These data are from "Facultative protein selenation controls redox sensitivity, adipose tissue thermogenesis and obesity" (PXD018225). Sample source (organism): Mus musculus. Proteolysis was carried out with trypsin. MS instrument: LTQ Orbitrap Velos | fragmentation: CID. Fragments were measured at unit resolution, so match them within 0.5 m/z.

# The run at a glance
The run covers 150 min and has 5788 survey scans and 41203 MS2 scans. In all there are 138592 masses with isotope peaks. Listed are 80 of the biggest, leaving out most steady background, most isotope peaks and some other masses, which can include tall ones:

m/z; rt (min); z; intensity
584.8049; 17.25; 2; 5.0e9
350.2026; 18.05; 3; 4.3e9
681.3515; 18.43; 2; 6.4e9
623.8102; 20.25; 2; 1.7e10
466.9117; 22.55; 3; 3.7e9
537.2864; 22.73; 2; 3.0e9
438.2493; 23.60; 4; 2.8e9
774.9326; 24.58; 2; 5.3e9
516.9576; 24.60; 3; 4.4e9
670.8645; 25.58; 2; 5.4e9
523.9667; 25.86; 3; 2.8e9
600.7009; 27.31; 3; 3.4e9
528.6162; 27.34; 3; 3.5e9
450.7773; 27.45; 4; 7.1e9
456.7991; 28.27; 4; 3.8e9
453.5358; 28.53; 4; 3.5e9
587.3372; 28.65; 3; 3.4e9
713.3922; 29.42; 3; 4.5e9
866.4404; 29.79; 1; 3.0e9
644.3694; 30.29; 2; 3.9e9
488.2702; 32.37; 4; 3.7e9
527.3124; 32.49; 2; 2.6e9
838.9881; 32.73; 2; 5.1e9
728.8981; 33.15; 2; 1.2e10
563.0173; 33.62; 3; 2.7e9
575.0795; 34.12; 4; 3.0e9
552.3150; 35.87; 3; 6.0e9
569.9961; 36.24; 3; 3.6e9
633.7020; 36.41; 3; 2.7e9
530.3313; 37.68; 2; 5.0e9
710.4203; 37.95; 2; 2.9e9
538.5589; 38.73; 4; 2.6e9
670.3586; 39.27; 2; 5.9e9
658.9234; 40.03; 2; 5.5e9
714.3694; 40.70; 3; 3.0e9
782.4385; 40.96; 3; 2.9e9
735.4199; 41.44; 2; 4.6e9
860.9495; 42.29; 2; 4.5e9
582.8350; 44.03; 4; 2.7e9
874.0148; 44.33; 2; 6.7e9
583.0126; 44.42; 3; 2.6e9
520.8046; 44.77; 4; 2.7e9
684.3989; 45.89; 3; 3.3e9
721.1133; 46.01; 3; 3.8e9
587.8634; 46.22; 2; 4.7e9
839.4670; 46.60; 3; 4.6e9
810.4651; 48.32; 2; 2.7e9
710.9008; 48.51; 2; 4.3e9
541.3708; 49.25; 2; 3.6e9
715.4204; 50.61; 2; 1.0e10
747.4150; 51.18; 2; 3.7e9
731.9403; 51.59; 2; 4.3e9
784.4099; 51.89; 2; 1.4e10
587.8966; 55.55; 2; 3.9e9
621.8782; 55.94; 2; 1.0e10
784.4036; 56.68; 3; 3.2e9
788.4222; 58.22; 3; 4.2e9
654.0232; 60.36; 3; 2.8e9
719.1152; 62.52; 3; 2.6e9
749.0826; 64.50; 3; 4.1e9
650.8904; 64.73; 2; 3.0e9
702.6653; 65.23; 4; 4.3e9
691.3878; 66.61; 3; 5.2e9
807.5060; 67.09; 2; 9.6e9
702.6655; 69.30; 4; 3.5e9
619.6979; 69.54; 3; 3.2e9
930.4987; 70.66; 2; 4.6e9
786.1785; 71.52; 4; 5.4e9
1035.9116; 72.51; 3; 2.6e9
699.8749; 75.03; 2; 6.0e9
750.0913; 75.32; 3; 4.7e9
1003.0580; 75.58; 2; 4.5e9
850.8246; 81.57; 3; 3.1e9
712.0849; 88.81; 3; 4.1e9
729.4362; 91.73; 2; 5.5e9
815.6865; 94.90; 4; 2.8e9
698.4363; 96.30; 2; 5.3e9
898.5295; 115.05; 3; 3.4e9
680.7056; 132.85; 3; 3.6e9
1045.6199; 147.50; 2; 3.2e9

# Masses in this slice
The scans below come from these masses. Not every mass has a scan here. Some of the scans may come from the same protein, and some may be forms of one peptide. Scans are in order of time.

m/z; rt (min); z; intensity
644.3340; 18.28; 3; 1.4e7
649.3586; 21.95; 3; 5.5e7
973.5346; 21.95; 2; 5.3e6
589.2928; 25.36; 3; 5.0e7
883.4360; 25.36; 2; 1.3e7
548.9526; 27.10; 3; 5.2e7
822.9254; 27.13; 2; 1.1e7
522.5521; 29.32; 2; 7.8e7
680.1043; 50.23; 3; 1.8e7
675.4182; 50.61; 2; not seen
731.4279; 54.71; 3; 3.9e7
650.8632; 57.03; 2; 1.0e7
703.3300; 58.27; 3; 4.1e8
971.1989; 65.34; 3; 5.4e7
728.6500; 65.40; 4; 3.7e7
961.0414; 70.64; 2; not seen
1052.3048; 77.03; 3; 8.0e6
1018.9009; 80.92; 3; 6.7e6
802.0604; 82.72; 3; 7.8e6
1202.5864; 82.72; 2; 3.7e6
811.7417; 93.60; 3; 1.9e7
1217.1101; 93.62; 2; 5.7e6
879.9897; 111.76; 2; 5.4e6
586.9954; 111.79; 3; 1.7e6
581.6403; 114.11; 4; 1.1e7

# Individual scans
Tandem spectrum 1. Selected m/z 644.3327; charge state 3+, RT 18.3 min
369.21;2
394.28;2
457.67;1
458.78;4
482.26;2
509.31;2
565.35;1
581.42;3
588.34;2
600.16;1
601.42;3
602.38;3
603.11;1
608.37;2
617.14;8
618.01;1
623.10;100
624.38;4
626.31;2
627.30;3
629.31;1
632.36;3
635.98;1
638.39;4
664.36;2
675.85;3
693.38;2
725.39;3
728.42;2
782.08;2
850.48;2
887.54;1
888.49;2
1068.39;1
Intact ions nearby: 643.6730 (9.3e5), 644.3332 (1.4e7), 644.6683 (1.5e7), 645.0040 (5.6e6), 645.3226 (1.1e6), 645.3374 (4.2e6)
ID: [TMT6plex]-RNSAEETWM[Oxidation]VIHGR
Assignment confidence: 0.99
Source protein: Cytochrome b5 type B (Cyb5b, Q9CQX2)
Peaks accounted for: b(6) 2+ (458.78); y(5) (581.42); precursor-H2O 3+ (638.39); b(9) 2+ (675.85); b(10) 2+ (725.39); b(12) 2+ (850.48)

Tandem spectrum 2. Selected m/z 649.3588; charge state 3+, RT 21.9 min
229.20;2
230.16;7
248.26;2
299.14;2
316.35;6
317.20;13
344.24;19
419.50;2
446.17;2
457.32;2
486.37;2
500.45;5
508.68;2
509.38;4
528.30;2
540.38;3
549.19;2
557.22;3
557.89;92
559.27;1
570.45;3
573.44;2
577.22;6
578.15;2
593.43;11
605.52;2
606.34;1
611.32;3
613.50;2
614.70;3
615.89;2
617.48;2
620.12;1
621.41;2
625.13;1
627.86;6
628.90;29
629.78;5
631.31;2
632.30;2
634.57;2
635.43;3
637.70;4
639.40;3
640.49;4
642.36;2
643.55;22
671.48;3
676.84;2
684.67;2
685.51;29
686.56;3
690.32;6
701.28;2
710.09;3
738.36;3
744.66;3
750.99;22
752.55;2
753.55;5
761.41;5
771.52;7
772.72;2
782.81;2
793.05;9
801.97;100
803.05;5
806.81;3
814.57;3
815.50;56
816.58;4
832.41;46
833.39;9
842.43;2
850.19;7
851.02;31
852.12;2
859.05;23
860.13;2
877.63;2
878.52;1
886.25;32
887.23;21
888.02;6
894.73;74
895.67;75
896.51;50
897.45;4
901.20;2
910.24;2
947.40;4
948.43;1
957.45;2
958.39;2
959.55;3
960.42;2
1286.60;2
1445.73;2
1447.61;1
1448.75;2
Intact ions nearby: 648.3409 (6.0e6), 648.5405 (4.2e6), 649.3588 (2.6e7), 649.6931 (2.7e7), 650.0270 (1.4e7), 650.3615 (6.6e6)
ID: [TMT6plex]-NPSNK[TMT6plex]DAALMEAAR
Assignment confidence: 0.99
Source protein: Mitochondrial disaggregase (Clpb, Q60649)
Peaks accounted for: a(1) (316.35); y(3) (317.20); b(1) (344.24); b(6) 2+ (557.89); y(5) (577.22); y(5) M+1 (578.15); b(7) 2+ (593.43); b(8) 2+ (628.90); precursor-H2O 3+ (643.55); b(9) 2+ (685.51); y(6) (690.32); y(11) 2+ (710.09); b(10) 2+ (750.99); y(12) 2+ (753.55); y(7) (761.41); y(13)-H2O 2+ (793.05); y(13) 2+ (801.97); b(11) 2+ (815.50); y(8) (832.41); y(8) M+1 (833.39); b(12) 2+ (851.02); b(13) 2+ (886.25); y(9) (947.40); y(9) M+1 (948.43)

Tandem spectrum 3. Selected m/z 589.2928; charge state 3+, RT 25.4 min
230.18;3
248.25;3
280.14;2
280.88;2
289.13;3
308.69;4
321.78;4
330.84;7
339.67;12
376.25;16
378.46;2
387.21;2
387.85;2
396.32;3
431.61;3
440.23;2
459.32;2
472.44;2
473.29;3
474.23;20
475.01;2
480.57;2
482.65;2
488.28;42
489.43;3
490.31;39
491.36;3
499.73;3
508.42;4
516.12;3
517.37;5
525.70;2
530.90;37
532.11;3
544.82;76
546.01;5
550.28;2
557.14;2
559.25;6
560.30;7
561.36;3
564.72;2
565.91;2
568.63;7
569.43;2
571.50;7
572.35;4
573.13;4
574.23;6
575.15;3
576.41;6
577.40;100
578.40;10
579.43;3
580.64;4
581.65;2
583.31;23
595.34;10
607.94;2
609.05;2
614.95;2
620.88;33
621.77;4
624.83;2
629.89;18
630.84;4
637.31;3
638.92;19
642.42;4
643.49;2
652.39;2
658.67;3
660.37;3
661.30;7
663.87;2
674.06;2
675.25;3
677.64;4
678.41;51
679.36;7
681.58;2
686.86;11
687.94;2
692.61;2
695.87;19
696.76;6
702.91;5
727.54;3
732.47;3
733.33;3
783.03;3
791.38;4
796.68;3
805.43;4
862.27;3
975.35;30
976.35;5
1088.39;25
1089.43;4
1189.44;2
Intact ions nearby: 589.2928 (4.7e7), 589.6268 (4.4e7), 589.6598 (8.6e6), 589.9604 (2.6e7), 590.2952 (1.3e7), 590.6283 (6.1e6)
ID: [Acetyl]-MEHHC[Nethylmaleimide]GLITSNK[TMT6plex]
Assignment confidence: 0.99
Source protein: von Willebrand factor A domain-containing protein 5A (Vwa5a, Q99KC8)
Peaks accounted for: y(4) 2+ (339.67); y(1) (376.25); b(6) 2+ (431.61); b(7) 2+ (488.28); y(2) (490.31); y(2) M+1 (491.36); b(8) 2+ (544.82); y(3) (577.40); y(3) M+1 (578.40); precursor-H2O 3+ (583.31); y(8) 2+ or b(9) 2+ (595.34); b(10)-H2O 2+ (629.89); b(10) 2+ (638.92); y(4)-H2O (660.37); y(4) (678.41); y(4) M+1 (679.36); b(11)-H2O 2+ (686.86); b(11) 2+ (695.87); y(10) 2+ (732.47); y(5) (791.38); b(6) (862.27); b(7) (975.35); b(7) M+1 (976.35); b(8) (1088.39); b(8) M+1 (1089.43)

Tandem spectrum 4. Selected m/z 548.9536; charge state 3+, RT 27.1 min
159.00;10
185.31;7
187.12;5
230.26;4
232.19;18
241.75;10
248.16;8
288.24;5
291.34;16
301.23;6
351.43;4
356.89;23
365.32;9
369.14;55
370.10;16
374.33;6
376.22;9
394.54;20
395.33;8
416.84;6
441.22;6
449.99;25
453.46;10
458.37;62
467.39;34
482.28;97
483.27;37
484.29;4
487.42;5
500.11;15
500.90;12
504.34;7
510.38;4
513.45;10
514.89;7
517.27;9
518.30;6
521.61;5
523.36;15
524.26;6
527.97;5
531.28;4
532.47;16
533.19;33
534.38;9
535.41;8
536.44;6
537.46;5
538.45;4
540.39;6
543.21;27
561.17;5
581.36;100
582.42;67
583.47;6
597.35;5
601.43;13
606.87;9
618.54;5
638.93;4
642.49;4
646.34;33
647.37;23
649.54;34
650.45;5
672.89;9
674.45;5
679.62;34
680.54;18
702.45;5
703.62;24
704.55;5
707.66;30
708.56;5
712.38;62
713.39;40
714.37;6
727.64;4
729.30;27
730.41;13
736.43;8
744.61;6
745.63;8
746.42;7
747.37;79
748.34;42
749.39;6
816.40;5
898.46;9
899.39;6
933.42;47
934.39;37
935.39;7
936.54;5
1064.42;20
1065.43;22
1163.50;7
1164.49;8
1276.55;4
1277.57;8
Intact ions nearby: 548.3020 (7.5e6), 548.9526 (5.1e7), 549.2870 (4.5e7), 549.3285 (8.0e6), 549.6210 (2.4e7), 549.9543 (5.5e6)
Compared with scan 1, this peptide measures about 286.14 Da lighter. The peaks in common include that scan's y(5). Moved by the same mass, divided by the ion's charge: that scan's b(9) 2+ to 533.19 (b(7) 2+ here), b(12) 2+ to 707.66 (b(10) 2+ here).
ID: [TMT6plex]-SAEETWMVIHGR
Assignment confidence: 0.99
Source protein: Cytochrome b5 type B (Cyb5b, Q9CQX2)
Peaks accounted for: immonium W (159.00); y(2) (232.19); y(4) 2+ (241.75); y(5) 2+ (291.34); y(6) 2+ (356.89); y(3) (369.14); y(3) M+1 (370.10); y(7) 2+ (449.99); b(6)-H2O 2+ (458.37); b(6) 2+ (467.39); y(4) (482.28); y(4) M+1 (483.27); y(8) 2+ (500.11); b(3) (517.27); b(7) 2+ (533.19); precursor-H2O 3+ (543.21); y(5) (581.36); b(9) 2+ (638.93); b(4) (646.34); b(10) 2+ (707.66); y(6) (712.38); b(5)-H2O (729.30); b(5)-H2O M+1 (730.41); b(5) (747.37); b(5) M+1 (748.34); y(7) (898.46); y(7) M+1 (899.39); b(6) (933.42); b(7) (1064.42); b(8) (1163.50); b(9) (1276.55)

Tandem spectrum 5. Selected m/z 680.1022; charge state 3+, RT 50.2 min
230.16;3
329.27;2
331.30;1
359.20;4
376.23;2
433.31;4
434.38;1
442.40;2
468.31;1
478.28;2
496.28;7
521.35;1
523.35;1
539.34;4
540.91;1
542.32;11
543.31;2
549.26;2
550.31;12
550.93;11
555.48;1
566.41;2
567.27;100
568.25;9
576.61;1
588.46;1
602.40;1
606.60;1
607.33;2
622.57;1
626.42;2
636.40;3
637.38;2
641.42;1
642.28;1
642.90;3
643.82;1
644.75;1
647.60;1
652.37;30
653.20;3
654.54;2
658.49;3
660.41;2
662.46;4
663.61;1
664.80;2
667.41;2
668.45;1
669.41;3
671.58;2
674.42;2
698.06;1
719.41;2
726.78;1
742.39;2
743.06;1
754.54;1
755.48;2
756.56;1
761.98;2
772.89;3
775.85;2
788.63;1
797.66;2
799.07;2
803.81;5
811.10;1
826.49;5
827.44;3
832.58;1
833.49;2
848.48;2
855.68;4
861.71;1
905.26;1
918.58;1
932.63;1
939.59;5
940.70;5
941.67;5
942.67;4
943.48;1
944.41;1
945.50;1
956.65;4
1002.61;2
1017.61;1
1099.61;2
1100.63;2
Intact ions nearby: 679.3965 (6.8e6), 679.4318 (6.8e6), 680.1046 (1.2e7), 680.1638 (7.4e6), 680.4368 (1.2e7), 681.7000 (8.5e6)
ID: [TMT6plex]-VIIAEALPPK[TMT6plex]DGK[TMT6plex]
Assignment confidence: 0.99
Source protein: Polyamine-transporting ATPase 13A3 (Atp13a3, Q5XF89)
Peaks accounted for: y(1)-NH3 (359.20); y(2) (433.31); y(2) M+1 (434.38); b(2) (442.40); y(6)-NH3 2+ (542.32); y(6) 2+ (550.31); b(9) 2+ (567.27); b(4) (626.42); b(5) (755.48); b(5) M+1 (756.56); y(11) 2+ (799.07); b(6) (826.49); b(6) M+1 (827.44); y(12) 2+ (855.68); b(7) (939.59); y(6) (1099.61)

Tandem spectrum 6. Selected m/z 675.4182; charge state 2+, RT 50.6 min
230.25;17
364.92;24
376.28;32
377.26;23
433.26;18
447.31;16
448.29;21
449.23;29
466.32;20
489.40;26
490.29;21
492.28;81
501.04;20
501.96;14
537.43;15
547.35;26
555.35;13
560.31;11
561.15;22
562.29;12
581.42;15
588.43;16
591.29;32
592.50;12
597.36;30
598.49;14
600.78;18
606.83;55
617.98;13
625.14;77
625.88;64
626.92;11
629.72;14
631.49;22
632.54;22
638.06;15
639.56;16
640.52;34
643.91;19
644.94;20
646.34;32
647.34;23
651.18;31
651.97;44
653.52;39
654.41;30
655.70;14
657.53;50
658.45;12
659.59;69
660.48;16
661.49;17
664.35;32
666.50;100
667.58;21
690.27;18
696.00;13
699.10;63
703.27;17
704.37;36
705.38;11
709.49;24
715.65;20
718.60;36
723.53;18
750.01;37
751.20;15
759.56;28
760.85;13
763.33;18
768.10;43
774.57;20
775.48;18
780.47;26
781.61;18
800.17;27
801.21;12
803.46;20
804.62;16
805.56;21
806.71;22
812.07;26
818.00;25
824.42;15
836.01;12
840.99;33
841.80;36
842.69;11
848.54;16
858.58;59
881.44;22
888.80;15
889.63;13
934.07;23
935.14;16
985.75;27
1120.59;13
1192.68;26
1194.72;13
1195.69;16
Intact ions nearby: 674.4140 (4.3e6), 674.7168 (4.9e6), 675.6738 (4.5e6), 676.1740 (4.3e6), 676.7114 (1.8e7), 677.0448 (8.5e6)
ID: [TMT6plex]-FDVIVNGK[TMT6plex]
Assignment confidence: 0.99
Source protein: P2X purinoceptor 5 (P2rx5, Q91VE2)
Peaks accounted for: y(1) (376.28); b(1) (377.26); y(2) (433.26); b(2) (492.28); y(3) (547.35); b(3) (591.29); y(4) (646.34); precursor-H2O 2+ (666.50); b(4) (704.37); b(4) M+1 (705.38); y(5) (759.56); b(5) (803.46); y(6) (858.58)

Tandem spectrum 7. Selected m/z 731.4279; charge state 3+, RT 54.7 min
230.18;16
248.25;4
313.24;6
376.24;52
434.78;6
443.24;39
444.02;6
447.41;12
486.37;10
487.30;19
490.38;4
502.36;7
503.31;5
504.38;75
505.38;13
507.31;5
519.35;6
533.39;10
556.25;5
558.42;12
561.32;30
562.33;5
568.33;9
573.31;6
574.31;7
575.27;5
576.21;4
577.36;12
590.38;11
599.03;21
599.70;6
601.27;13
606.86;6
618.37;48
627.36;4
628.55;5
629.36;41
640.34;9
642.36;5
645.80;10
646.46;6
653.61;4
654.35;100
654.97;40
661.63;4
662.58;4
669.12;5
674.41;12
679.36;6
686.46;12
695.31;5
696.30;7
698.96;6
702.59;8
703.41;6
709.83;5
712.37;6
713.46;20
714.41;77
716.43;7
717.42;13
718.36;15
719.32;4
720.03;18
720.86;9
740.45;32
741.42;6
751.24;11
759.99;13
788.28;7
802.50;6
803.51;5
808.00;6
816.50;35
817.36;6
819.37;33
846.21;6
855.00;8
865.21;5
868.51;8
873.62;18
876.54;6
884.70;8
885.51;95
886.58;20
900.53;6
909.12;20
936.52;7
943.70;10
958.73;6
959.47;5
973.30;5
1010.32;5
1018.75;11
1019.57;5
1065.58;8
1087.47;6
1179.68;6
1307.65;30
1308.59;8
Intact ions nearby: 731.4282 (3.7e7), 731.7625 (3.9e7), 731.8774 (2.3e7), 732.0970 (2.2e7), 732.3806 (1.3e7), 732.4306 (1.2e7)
ID: [TMT6plex]-IHFLPVENQPNLNAK[TMT6plex]
Assignment confidence: 0.99
Source protein: Polyamine-transporting ATPase 13A3 (Atp13a3, Q5XF89)
Peaks accounted for: y(1) (376.24); y(6) 2+ (443.24); y(2) (447.41); y(7) 2+ (507.31); b(7) 2+ (533.39); y(3) (561.32); y(3) M+1 (562.33); b(8) 2+ (590.38); b(3) (627.36); b(9)-NH3 2+ or b(9)-H2O 2+ (645.80); b(9) 2+ (654.35); y(4) (674.41); y(11)-NH3 2+ or y(11)-H2O 2+ (718.36); b(4) (740.45); b(4) M+1 (741.42); b(11) 2+ (759.99); b(12) 2+ (816.50); y(6)-NH3 (868.51); b(13) 2+ (873.62); y(6) (885.51); y(6) M+1 (886.58); b(14) 2+ (909.12); b(6) (936.52); b(7) (1065.58); b(8) (1179.68); b(9) (1307.65); b(9) M+1 (1308.59)

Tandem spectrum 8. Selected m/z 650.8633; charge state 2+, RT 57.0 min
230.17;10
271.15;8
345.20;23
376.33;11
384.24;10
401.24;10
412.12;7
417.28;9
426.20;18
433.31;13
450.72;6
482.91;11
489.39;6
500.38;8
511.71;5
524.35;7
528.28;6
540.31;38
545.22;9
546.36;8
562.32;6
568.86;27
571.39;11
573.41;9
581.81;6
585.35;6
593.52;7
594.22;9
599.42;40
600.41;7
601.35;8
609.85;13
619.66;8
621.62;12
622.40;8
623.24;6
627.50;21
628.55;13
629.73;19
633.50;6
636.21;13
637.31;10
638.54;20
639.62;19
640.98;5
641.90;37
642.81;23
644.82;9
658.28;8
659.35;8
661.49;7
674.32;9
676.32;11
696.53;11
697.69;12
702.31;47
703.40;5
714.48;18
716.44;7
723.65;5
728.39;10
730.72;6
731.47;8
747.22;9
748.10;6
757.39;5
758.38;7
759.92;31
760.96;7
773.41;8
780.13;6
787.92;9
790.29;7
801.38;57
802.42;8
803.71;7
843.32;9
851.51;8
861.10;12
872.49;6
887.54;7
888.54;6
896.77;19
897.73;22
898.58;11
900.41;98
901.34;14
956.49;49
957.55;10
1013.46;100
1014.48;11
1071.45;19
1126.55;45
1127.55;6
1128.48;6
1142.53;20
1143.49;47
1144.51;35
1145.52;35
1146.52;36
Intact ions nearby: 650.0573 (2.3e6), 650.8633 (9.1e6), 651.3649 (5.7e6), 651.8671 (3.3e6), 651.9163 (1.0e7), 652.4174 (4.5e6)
ID: [TMT6plex]-DC[Nethylmaleimide]EVVLLR
Assignment confidence: 0.99
Source protein: Polyamine-transporting ATPase 13A3 (Atp13a3, Q5XF89)
Peaks accounted for: y(2)-NH3 (271.15); b(1) (345.20); y(3)-NH3 (384.24); y(3) (401.24); y(4) (500.38); a(2) (545.22); y(5) (599.42); y(5) M+1 (600.41); precursor-H2O 2+ (641.90); a(3) (674.32); b(3) (702.31); b(3) M+1 (703.40); y(6) (728.39); a(4) (773.41); b(4) (801.38); b(4) M+1 (802.42); a(5) (872.49); b(5) (900.41); b(5) M+1 (901.34); y(7) (956.49); y(7) M+1 (957.55); b(6) (1013.46); b(6) M+1 (1014.48); b(7) (1126.55); b(7) M+1 (1127.55)

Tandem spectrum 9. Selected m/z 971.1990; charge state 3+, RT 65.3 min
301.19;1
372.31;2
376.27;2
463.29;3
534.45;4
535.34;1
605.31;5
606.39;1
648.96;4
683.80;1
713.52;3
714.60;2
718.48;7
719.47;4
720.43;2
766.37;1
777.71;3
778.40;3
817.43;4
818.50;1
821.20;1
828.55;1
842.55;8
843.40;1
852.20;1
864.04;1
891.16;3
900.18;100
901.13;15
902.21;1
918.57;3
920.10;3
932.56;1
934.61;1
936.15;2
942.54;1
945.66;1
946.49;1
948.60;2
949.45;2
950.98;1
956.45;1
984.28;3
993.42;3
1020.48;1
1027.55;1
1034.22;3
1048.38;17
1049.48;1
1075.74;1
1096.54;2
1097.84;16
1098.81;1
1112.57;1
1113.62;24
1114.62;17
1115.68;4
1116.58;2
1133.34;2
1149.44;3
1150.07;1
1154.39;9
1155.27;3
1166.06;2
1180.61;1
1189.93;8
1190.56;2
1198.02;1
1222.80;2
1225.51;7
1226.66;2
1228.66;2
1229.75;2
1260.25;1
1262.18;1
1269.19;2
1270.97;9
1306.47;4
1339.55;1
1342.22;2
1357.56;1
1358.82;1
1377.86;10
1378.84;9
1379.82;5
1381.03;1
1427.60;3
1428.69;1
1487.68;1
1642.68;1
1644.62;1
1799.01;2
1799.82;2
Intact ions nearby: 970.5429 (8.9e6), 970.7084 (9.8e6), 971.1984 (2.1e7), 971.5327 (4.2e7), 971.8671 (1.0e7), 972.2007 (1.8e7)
ID: [TMT6plex]-AAPLC[Nethylmaleimide]K[TMT6plex]EEEEDPAQVLAASK[TMT6plex]
Assignment confidence: 0.99
Source protein: Ubiquitin carboxyl-terminal hydrolase MINDY-2 (Mindy2, Q6PDI6)
Peaks accounted for: b(2) (372.31); y(2) (463.29); y(3) (534.45); y(3) M+1 (535.34); y(4) (605.31); y(4) M+1 (606.39); b(7) 2+ (648.96); b(8) 2+ (713.52); y(5) (718.48); y(5) M+1 (719.47); y(6) (817.43); y(6) M+1 (818.50); b(10) 2+ (842.55); b(11) 2+ (900.18); b(12) 2+ (948.60); b(13) 2+ (984.28); b(14) 2+ (1048.38); b(15) 2+ (1097.84); y(9) (1113.62); y(9) M+1 (1114.62); b(16) 2+ (1154.39); y(16) 2+ (1166.06); b(17) 2+ (1189.93); y(18) 2+ (1270.97); y(19) 2+ (1306.47)

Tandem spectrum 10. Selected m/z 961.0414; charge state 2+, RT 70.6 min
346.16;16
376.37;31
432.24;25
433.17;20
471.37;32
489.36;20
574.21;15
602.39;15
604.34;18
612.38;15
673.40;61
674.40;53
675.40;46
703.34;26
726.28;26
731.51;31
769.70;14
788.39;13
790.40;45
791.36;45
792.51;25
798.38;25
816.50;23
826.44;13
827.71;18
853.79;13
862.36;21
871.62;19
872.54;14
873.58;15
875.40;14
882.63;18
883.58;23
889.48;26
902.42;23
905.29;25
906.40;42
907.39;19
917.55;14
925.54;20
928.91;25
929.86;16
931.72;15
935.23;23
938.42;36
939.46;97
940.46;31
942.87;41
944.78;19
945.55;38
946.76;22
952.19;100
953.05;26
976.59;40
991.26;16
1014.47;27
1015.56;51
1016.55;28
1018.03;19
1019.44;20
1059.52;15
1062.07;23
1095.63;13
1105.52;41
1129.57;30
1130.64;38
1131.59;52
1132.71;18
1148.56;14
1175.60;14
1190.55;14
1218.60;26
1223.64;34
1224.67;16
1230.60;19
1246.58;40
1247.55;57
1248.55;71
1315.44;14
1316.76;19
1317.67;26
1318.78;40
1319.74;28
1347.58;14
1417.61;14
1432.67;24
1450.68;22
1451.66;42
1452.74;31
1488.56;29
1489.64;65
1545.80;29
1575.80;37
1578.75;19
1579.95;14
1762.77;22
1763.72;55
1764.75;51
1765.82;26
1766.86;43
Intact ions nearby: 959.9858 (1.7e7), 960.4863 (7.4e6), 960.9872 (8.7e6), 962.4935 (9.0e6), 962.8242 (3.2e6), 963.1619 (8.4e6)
ID: [TMT6plex]-LQMTIENMNQLK[TMT6plex]
Assignment confidence: 0.99
Source protein: Mini-chromosome maintenance complex-binding protein (Mcmbp, Q8R3C0)
Peaks accounted for: y(1) (376.37); b(2) (471.37); y(2) (489.36); a(3) (574.21); b(3) (602.39); b(4) (703.34); y(4) (731.51); a(5) (788.39); y(11) 2+ (790.40); b(5)-H2O (798.38); b(5) (816.50); y(5) (862.36); b(6) (945.55); precursor-H2O 2+ (952.19); y(6) (976.59); b(7) (1059.52); y(7) (1105.52); b(8) (1190.55); y(8) (1218.60); b(10) (1432.67); y(10) (1450.68); b(11) (1545.80); y(11) (1578.75); y(11) M+1 (1579.95)

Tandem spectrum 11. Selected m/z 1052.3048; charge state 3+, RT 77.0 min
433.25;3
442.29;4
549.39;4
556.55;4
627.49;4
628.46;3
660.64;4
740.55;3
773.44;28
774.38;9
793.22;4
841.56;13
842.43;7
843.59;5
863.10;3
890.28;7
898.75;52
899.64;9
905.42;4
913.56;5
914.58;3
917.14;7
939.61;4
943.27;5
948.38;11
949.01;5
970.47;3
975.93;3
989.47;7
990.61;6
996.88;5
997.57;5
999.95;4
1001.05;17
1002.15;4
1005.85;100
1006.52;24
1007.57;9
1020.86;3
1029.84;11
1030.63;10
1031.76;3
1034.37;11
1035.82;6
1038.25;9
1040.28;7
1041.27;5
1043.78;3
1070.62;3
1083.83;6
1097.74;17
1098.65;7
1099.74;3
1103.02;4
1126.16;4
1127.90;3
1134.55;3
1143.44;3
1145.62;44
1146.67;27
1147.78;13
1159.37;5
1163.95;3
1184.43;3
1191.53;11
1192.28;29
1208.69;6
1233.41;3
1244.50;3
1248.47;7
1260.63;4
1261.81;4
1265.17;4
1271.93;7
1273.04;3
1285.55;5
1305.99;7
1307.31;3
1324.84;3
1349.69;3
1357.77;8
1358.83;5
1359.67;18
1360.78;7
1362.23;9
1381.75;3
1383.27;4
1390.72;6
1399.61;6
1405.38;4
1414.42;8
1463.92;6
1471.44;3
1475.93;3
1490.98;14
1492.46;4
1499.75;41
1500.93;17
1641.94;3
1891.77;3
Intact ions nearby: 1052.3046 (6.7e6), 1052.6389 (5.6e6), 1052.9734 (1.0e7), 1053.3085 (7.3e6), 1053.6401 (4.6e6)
ID: [TMT6plex]-VLNALK[TMT6plex]PEK[TMT6plex]DVDGVTDINLGK[TMT6plex]
Assignment confidence: 0.99
Source protein: Monofunctional C1-tetrahydrofolate synthase, mitochondrial (Mthfd1l, Q3V3R1)
Peaks accounted for: y(2) (433.25); b(2) (442.29); b(4) (627.49); b(5) (740.55); y(5) (773.44); y(5) M+1 (774.38); b(10) 2+ (898.75); b(11) 2+ (948.38); y(7) (989.47); y(7) M+1 (990.61); b(12) 2+ (1005.85); y(15) 2+ (1029.84); b(13) 2+ (1034.37); y(8)-H2O (1070.62); b(14) 2+ (1083.83); b(6) (1097.74); b(6) M+1 (1098.65); y(9) (1145.62); y(9) M+1 (1146.67); b(16) 2+ (1191.53); y(10) (1260.63); y(10) M+1 (1261.81); y(19) 2+ (1357.77); y(11) (1359.67); y(11) M+1 (1360.78); b(19) 2+ (1362.23)

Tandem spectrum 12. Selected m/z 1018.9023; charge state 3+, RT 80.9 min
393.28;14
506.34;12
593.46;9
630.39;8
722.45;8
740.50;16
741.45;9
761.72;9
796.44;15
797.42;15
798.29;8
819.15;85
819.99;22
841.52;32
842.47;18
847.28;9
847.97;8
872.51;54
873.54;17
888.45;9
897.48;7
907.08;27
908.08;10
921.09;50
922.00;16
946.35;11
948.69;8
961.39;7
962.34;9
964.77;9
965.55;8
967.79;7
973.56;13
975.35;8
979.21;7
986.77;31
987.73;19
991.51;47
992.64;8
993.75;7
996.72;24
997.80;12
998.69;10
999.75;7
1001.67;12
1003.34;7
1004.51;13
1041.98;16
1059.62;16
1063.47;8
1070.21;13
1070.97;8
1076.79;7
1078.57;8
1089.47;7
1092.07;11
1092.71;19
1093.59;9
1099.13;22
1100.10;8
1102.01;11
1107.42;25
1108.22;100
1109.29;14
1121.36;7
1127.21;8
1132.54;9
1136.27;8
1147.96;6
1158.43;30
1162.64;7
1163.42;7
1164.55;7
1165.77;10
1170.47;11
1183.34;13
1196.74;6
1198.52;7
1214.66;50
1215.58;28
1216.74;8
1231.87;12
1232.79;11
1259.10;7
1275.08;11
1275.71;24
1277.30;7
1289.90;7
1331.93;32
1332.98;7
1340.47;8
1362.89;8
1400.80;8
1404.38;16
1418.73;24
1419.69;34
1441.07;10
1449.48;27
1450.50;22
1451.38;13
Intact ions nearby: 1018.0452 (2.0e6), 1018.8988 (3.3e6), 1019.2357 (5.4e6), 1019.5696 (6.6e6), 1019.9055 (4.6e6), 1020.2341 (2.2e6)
ID: [TMT6plex]-YLSFTPPEK[TMT6plex]DGFPSGTPALNTK[TMT6plex]
Assignment confidence: 0.99
Source protein: Serine/threonine-protein kinase PAK 2 (Pak2, Q8CIN4)
Peaks accounted for: b(1) (393.28); b(2) (506.34); b(3) (593.46); b(4)-H2O (722.45); b(4) (740.50); b(4) M+1 (741.45); b(9) 2+ (761.72); b(10) 2+ (819.15); b(5) (841.52); b(5) M+1 (842.47); y(6) (872.51); y(6) M+1 (873.54); y(21) 3+ (888.45); b(12) 2+ (921.09); y(14) 2+ (946.35); y(7) (973.56); b(15) 2+ (1041.98); b(16) 2+ (1092.07); y(18) 2+ (1158.43); b(8) (1164.55); y(10)-H2O (1196.74); y(10) (1214.66); y(10) M+1 (1215.58); y(19) 2+ (1231.87); y(20) 2+ (1275.08); b(20) 2+ (1289.90); y(21) 2+ (1331.93); b(21) 2+ (1340.47); y(12)-H2O (1400.80); y(12) (1418.73)

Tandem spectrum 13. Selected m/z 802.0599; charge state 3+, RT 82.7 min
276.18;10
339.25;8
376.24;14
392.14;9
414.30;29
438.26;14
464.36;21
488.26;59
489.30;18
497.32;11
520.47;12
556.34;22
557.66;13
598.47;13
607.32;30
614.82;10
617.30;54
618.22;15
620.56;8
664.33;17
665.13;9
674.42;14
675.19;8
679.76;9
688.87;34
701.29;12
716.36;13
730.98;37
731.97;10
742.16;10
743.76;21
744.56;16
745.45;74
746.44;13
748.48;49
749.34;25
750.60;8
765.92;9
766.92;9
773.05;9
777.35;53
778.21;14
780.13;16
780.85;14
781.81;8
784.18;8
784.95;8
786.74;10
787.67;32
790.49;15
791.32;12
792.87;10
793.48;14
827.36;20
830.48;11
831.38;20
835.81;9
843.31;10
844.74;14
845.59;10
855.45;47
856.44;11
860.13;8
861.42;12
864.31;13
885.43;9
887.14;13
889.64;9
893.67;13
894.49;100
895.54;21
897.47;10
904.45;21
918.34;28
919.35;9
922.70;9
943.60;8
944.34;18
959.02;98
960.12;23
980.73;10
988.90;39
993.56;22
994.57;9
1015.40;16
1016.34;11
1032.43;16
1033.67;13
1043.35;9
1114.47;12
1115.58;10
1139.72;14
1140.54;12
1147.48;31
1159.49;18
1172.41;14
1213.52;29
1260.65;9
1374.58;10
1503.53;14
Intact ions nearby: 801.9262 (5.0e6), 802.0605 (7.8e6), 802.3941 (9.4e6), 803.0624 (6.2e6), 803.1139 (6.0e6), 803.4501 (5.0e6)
ID: [TMT6plex]-ALPSFPTSEC[Nethylmaleimide]VSDVEPDTR
Assignment confidence: 0.99
Source protein: ATP-dependent RNA helicase DDX54 (Ddx54, Q8K4L0)
Peaks accounted for: y(2) (276.18); b(2) (414.30); y(4) (488.26); y(4) M+1 (489.30); b(4) (598.47); y(5) (617.30); y(5) M+1 (618.22); y(6) (716.36); y(12) 2+ (730.98); b(5) (745.45); b(5) M+1 (746.44); b(12) 2+ (787.67); y(14) 2+ (830.48); y(7) (831.38); b(14) 2+ (894.49); y(8) (918.34); y(8) M+1 (919.35); b(7) (943.60); b(15) 2+ (959.02); y(11) (1374.58)

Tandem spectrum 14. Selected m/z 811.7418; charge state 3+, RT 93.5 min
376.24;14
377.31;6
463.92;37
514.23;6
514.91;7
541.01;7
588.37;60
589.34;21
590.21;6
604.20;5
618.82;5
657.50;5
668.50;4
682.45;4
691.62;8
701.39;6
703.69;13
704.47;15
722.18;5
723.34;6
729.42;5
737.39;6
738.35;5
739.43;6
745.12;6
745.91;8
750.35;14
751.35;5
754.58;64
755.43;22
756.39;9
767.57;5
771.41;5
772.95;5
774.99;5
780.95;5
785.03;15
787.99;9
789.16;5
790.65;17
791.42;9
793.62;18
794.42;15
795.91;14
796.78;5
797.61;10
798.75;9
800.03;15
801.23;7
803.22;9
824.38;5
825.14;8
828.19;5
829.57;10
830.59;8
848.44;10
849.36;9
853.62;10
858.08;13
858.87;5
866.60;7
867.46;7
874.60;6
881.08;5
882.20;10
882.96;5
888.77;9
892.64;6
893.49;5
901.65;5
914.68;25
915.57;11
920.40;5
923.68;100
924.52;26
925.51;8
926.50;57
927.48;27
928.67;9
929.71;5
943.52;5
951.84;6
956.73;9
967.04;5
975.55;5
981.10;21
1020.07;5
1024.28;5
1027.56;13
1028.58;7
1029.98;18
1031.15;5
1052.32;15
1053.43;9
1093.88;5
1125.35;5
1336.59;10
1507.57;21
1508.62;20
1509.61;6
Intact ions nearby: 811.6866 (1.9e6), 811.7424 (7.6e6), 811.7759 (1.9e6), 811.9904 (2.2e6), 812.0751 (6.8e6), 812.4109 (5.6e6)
ID: [TMT6plex]-GSMTMSC[Nethylmaleimide]PWATPQLPDK[TMT6plex]
Assignment confidence: 0.99
Source protein: Monofunctional C1-tetrahydrofolate synthase, mitochondrial (Mthfd1l, Q3V3R1)
Peaks accounted for: y(1) (376.24); y(6) 2+ (463.92); y(7) 2+ (514.23); y(3) (588.37); y(3) M+1 (589.34); y(10) 2+ (691.62); y(4) (701.39); b(10) 2+ (703.69); b(5) (737.39); b(11) 2+ (754.58); b(12) 2+ (803.22); b(6) (824.38); y(5) (829.57); b(13)-H2O 2+ (858.08); y(13) 2+ or b(14)-H2O 2+ (914.68); b(14) 2+ (923.68); y(6) (926.50); y(6) M+1 (927.48); y(7) (1027.56); y(7) M+1 (1028.58); b(7) (1052.32); b(7) M+1 (1053.43); b(11) (1507.57); b(11) M+1 (1508.62)

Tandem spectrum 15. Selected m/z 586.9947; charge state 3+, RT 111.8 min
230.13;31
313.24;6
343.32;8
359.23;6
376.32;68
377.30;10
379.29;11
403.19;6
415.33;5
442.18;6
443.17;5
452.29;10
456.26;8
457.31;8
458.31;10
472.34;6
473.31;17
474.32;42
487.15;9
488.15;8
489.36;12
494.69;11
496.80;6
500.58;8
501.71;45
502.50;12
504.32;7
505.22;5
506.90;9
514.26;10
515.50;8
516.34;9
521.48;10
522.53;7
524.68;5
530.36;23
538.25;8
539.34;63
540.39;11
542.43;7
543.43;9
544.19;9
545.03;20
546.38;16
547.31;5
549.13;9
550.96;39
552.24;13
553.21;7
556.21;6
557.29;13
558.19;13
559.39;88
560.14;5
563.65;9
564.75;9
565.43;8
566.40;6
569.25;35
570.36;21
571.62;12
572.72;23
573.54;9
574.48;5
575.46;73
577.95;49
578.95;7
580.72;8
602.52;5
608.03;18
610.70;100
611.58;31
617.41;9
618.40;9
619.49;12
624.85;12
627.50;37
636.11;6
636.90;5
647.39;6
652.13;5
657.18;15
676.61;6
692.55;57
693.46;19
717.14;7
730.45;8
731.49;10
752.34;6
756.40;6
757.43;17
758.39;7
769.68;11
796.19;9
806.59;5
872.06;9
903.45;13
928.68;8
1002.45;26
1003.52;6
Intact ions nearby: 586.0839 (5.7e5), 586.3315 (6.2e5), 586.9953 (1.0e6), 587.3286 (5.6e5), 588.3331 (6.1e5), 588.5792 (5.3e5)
ID: [TMT6plex]-NLAC[Nethylmaleimide]FVFAYK[TMT6plex]
Assignment confidence: 0.99
Source protein: Peroxisomal membrane protein 4 (Pxmp4, Q9JJW0)
Peaks accounted for: y(1)-NH3 (359.23); y(1) (376.32); y(1) M+1 (377.30); b(5) 2+ (452.29); b(2) (457.31); b(6) 2+ (501.71); y(2) (539.34); y(2) M+1 (540.39); b(7) 2+ (575.46); b(8) 2+ (610.70); b(9) 2+ (692.55); b(4) (756.40); y(4) (757.43); y(4) M+1 (758.39); b(5) (903.45); b(6) (1002.45)

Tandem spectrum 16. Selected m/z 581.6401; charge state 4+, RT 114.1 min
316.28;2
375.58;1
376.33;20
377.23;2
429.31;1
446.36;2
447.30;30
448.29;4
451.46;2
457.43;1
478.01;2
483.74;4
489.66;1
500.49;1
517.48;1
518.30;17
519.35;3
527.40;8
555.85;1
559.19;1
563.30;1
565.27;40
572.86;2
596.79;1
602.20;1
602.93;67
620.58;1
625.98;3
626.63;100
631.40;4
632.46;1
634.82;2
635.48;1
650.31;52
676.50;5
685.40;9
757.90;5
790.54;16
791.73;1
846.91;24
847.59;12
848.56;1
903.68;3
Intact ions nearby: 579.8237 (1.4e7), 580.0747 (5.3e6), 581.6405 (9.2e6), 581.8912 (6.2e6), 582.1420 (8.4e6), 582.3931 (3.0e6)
ID: [TMT6plex]-LAK[TMT6plex]PLSSLTPLILAAK[TMT6plex]
Assignment confidence: 0.65
Competing matches: [TMT6plex]-LAK[TMT6plex]PLSSLTPLIIAAK[TMT6plex], probability 0.35
I/L variants: identical fragment masses.
Source protein: Serine/threonine-protein kinase PAK 2 (Pak2, Q8CIN4) (or a close relative)
Peaks accounted for under the best match: y(1) (376.33); y(1) M+1 (377.23); y(2) (447.30); y(2) M+1 (448.29); y(3) (518.30); y(3) M+1 (519.35); b(8)-H2O 2+ (625.98); y(4) (631.40); y(4) M+1 (632.46); b(8) 2+ (634.82); b(9)-H2O 2+ (676.50); b(9) 2+ (685.40); b(11) 2+ (790.54); b(12) 2+ (846.91); b(13) 2+ (903.68)

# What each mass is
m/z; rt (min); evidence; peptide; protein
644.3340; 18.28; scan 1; [TMT6plex]-RNSAEETWM[Oxidation]VIHGR; Cyb5b
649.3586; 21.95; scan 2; [TMT6plex]-NPSNK[TMT6plex]DAALMEAAR; Clpb
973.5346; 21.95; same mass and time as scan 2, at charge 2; [TMT6plex]-NPSNK[TMT6plex]DAALMEAAR; Clpb
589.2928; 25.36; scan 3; [Acetyl]-MEHHC[Nethylmaleimide]GLITSNK[TMT6plex]; Vwa5a
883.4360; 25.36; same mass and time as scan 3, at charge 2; [Acetyl]-MEHHC[Nethylmaleimide]GLITSNK[TMT6plex]; Vwa5a
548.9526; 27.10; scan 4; [TMT6plex]-SAEETWMVIHGR; Cyb5b
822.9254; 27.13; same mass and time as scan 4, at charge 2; [TMT6plex]-SAEETWMVIHGR; Cyb5b
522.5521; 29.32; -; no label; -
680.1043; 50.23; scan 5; [TMT6plex]-VIIAEALPPK[TMT6plex]DGK[TMT6plex]; Atp13a3
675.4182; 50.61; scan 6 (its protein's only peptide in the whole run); [TMT6plex]-FDVIVNGK[TMT6plex]; P2rx5 (rests on one peptide)
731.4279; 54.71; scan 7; [TMT6plex]-IHFLPVENQPNLNAK[TMT6plex]; Atp13a3
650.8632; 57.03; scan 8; [TMT6plex]-DC[Nethylmaleimide]EVVLLR; Atp13a3
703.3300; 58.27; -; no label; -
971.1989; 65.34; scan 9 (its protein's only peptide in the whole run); [TMT6plex]-AAPLC[Nethylmaleimide]K[TMT6plex]EEEEDPAQVLAASK[TMT6plex]; Mindy2 (rests on one peptide)
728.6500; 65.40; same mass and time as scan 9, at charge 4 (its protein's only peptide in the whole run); [TMT6plex]-AAPLC[Nethylmaleimide]K[TMT6plex]EEEEDPAQVLAASK[TMT6plex]; Mindy2 (rests on one peptide)
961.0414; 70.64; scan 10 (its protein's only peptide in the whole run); [TMT6plex]-LQMTIENMNQLK[TMT6plex]; Mcmbp (rests on one peptide)
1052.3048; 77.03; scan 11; [TMT6plex]-VLNALK[TMT6plex]PEK[TMT6plex]DVDGVTDINLGK[TMT6plex]; Mthfd1l
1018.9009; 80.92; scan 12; [TMT6plex]-YLSFTPPEK[TMT6plex]DGFPSGTPALNTK[TMT6plex]; Pak2
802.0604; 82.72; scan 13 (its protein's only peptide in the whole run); [TMT6plex]-ALPSFPTSEC[Nethylmaleimide]VSDVEPDTR; Ddx54 (rests on one peptide)
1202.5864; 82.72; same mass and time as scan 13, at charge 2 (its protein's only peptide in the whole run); [TMT6plex]-ALPSFPTSEC[Nethylmaleimide]VSDVEPDTR; Ddx54 (rests on one peptide)
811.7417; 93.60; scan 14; [TMT6plex]-GSMTMSC[Nethylmaleimide]PWATPQLPDK[TMT6plex]; Mthfd1l
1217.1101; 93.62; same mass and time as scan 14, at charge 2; [TMT6plex]-GSMTMSC[Nethylmaleimide]PWATPQLPDK[TMT6plex]; Mthfd1l
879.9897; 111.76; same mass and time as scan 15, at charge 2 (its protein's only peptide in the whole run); [TMT6plex]-NLAC[Nethylmaleimide]FVFAYK[TMT6plex]; Pxmp4 (rests on one peptide)
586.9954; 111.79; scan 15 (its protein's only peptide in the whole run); [TMT6plex]-NLAC[Nethylmaleimide]FVFAYK[TMT6plex]; Pxmp4 (rests on one peptide)
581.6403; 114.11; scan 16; [TMT6plex]-LAK[TMT6plex]PLSSLTPLILAAK[TMT6plex] (I or L uncertain); Pak2 (or a close relative)

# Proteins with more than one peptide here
- Scans 1 and 4: 2 peptides of Cytochrome b5 type B (Cyb5b, Q9CQX2). These scans cover residues 31-44 of its 146 residues.
- Scans 5, 7 and 8: 3 peptides of Polyamine-transporting ATPase 13A3 (Atp13a3, Q5XF89). These scans cover residues 66-73, 86-100 and 767-779 of its 1219 residues.
- Scans 11 and 14: 2 peptides of Monofunctional C1-tetrahydrofolate synthase, mitochondrial (Mthfd1l, Q3V3R1). These scans cover residues 168-188 and 243-259 of its 977 residues.
- Scans 12 and 16: 2 peptides of Serine/threonine-protein kinase PAK 2 (Pak2, Q8CIN4). These scans cover residues 139-160 and 502-517 of its 524 residues. 1 of the peptides could also come from a close relative.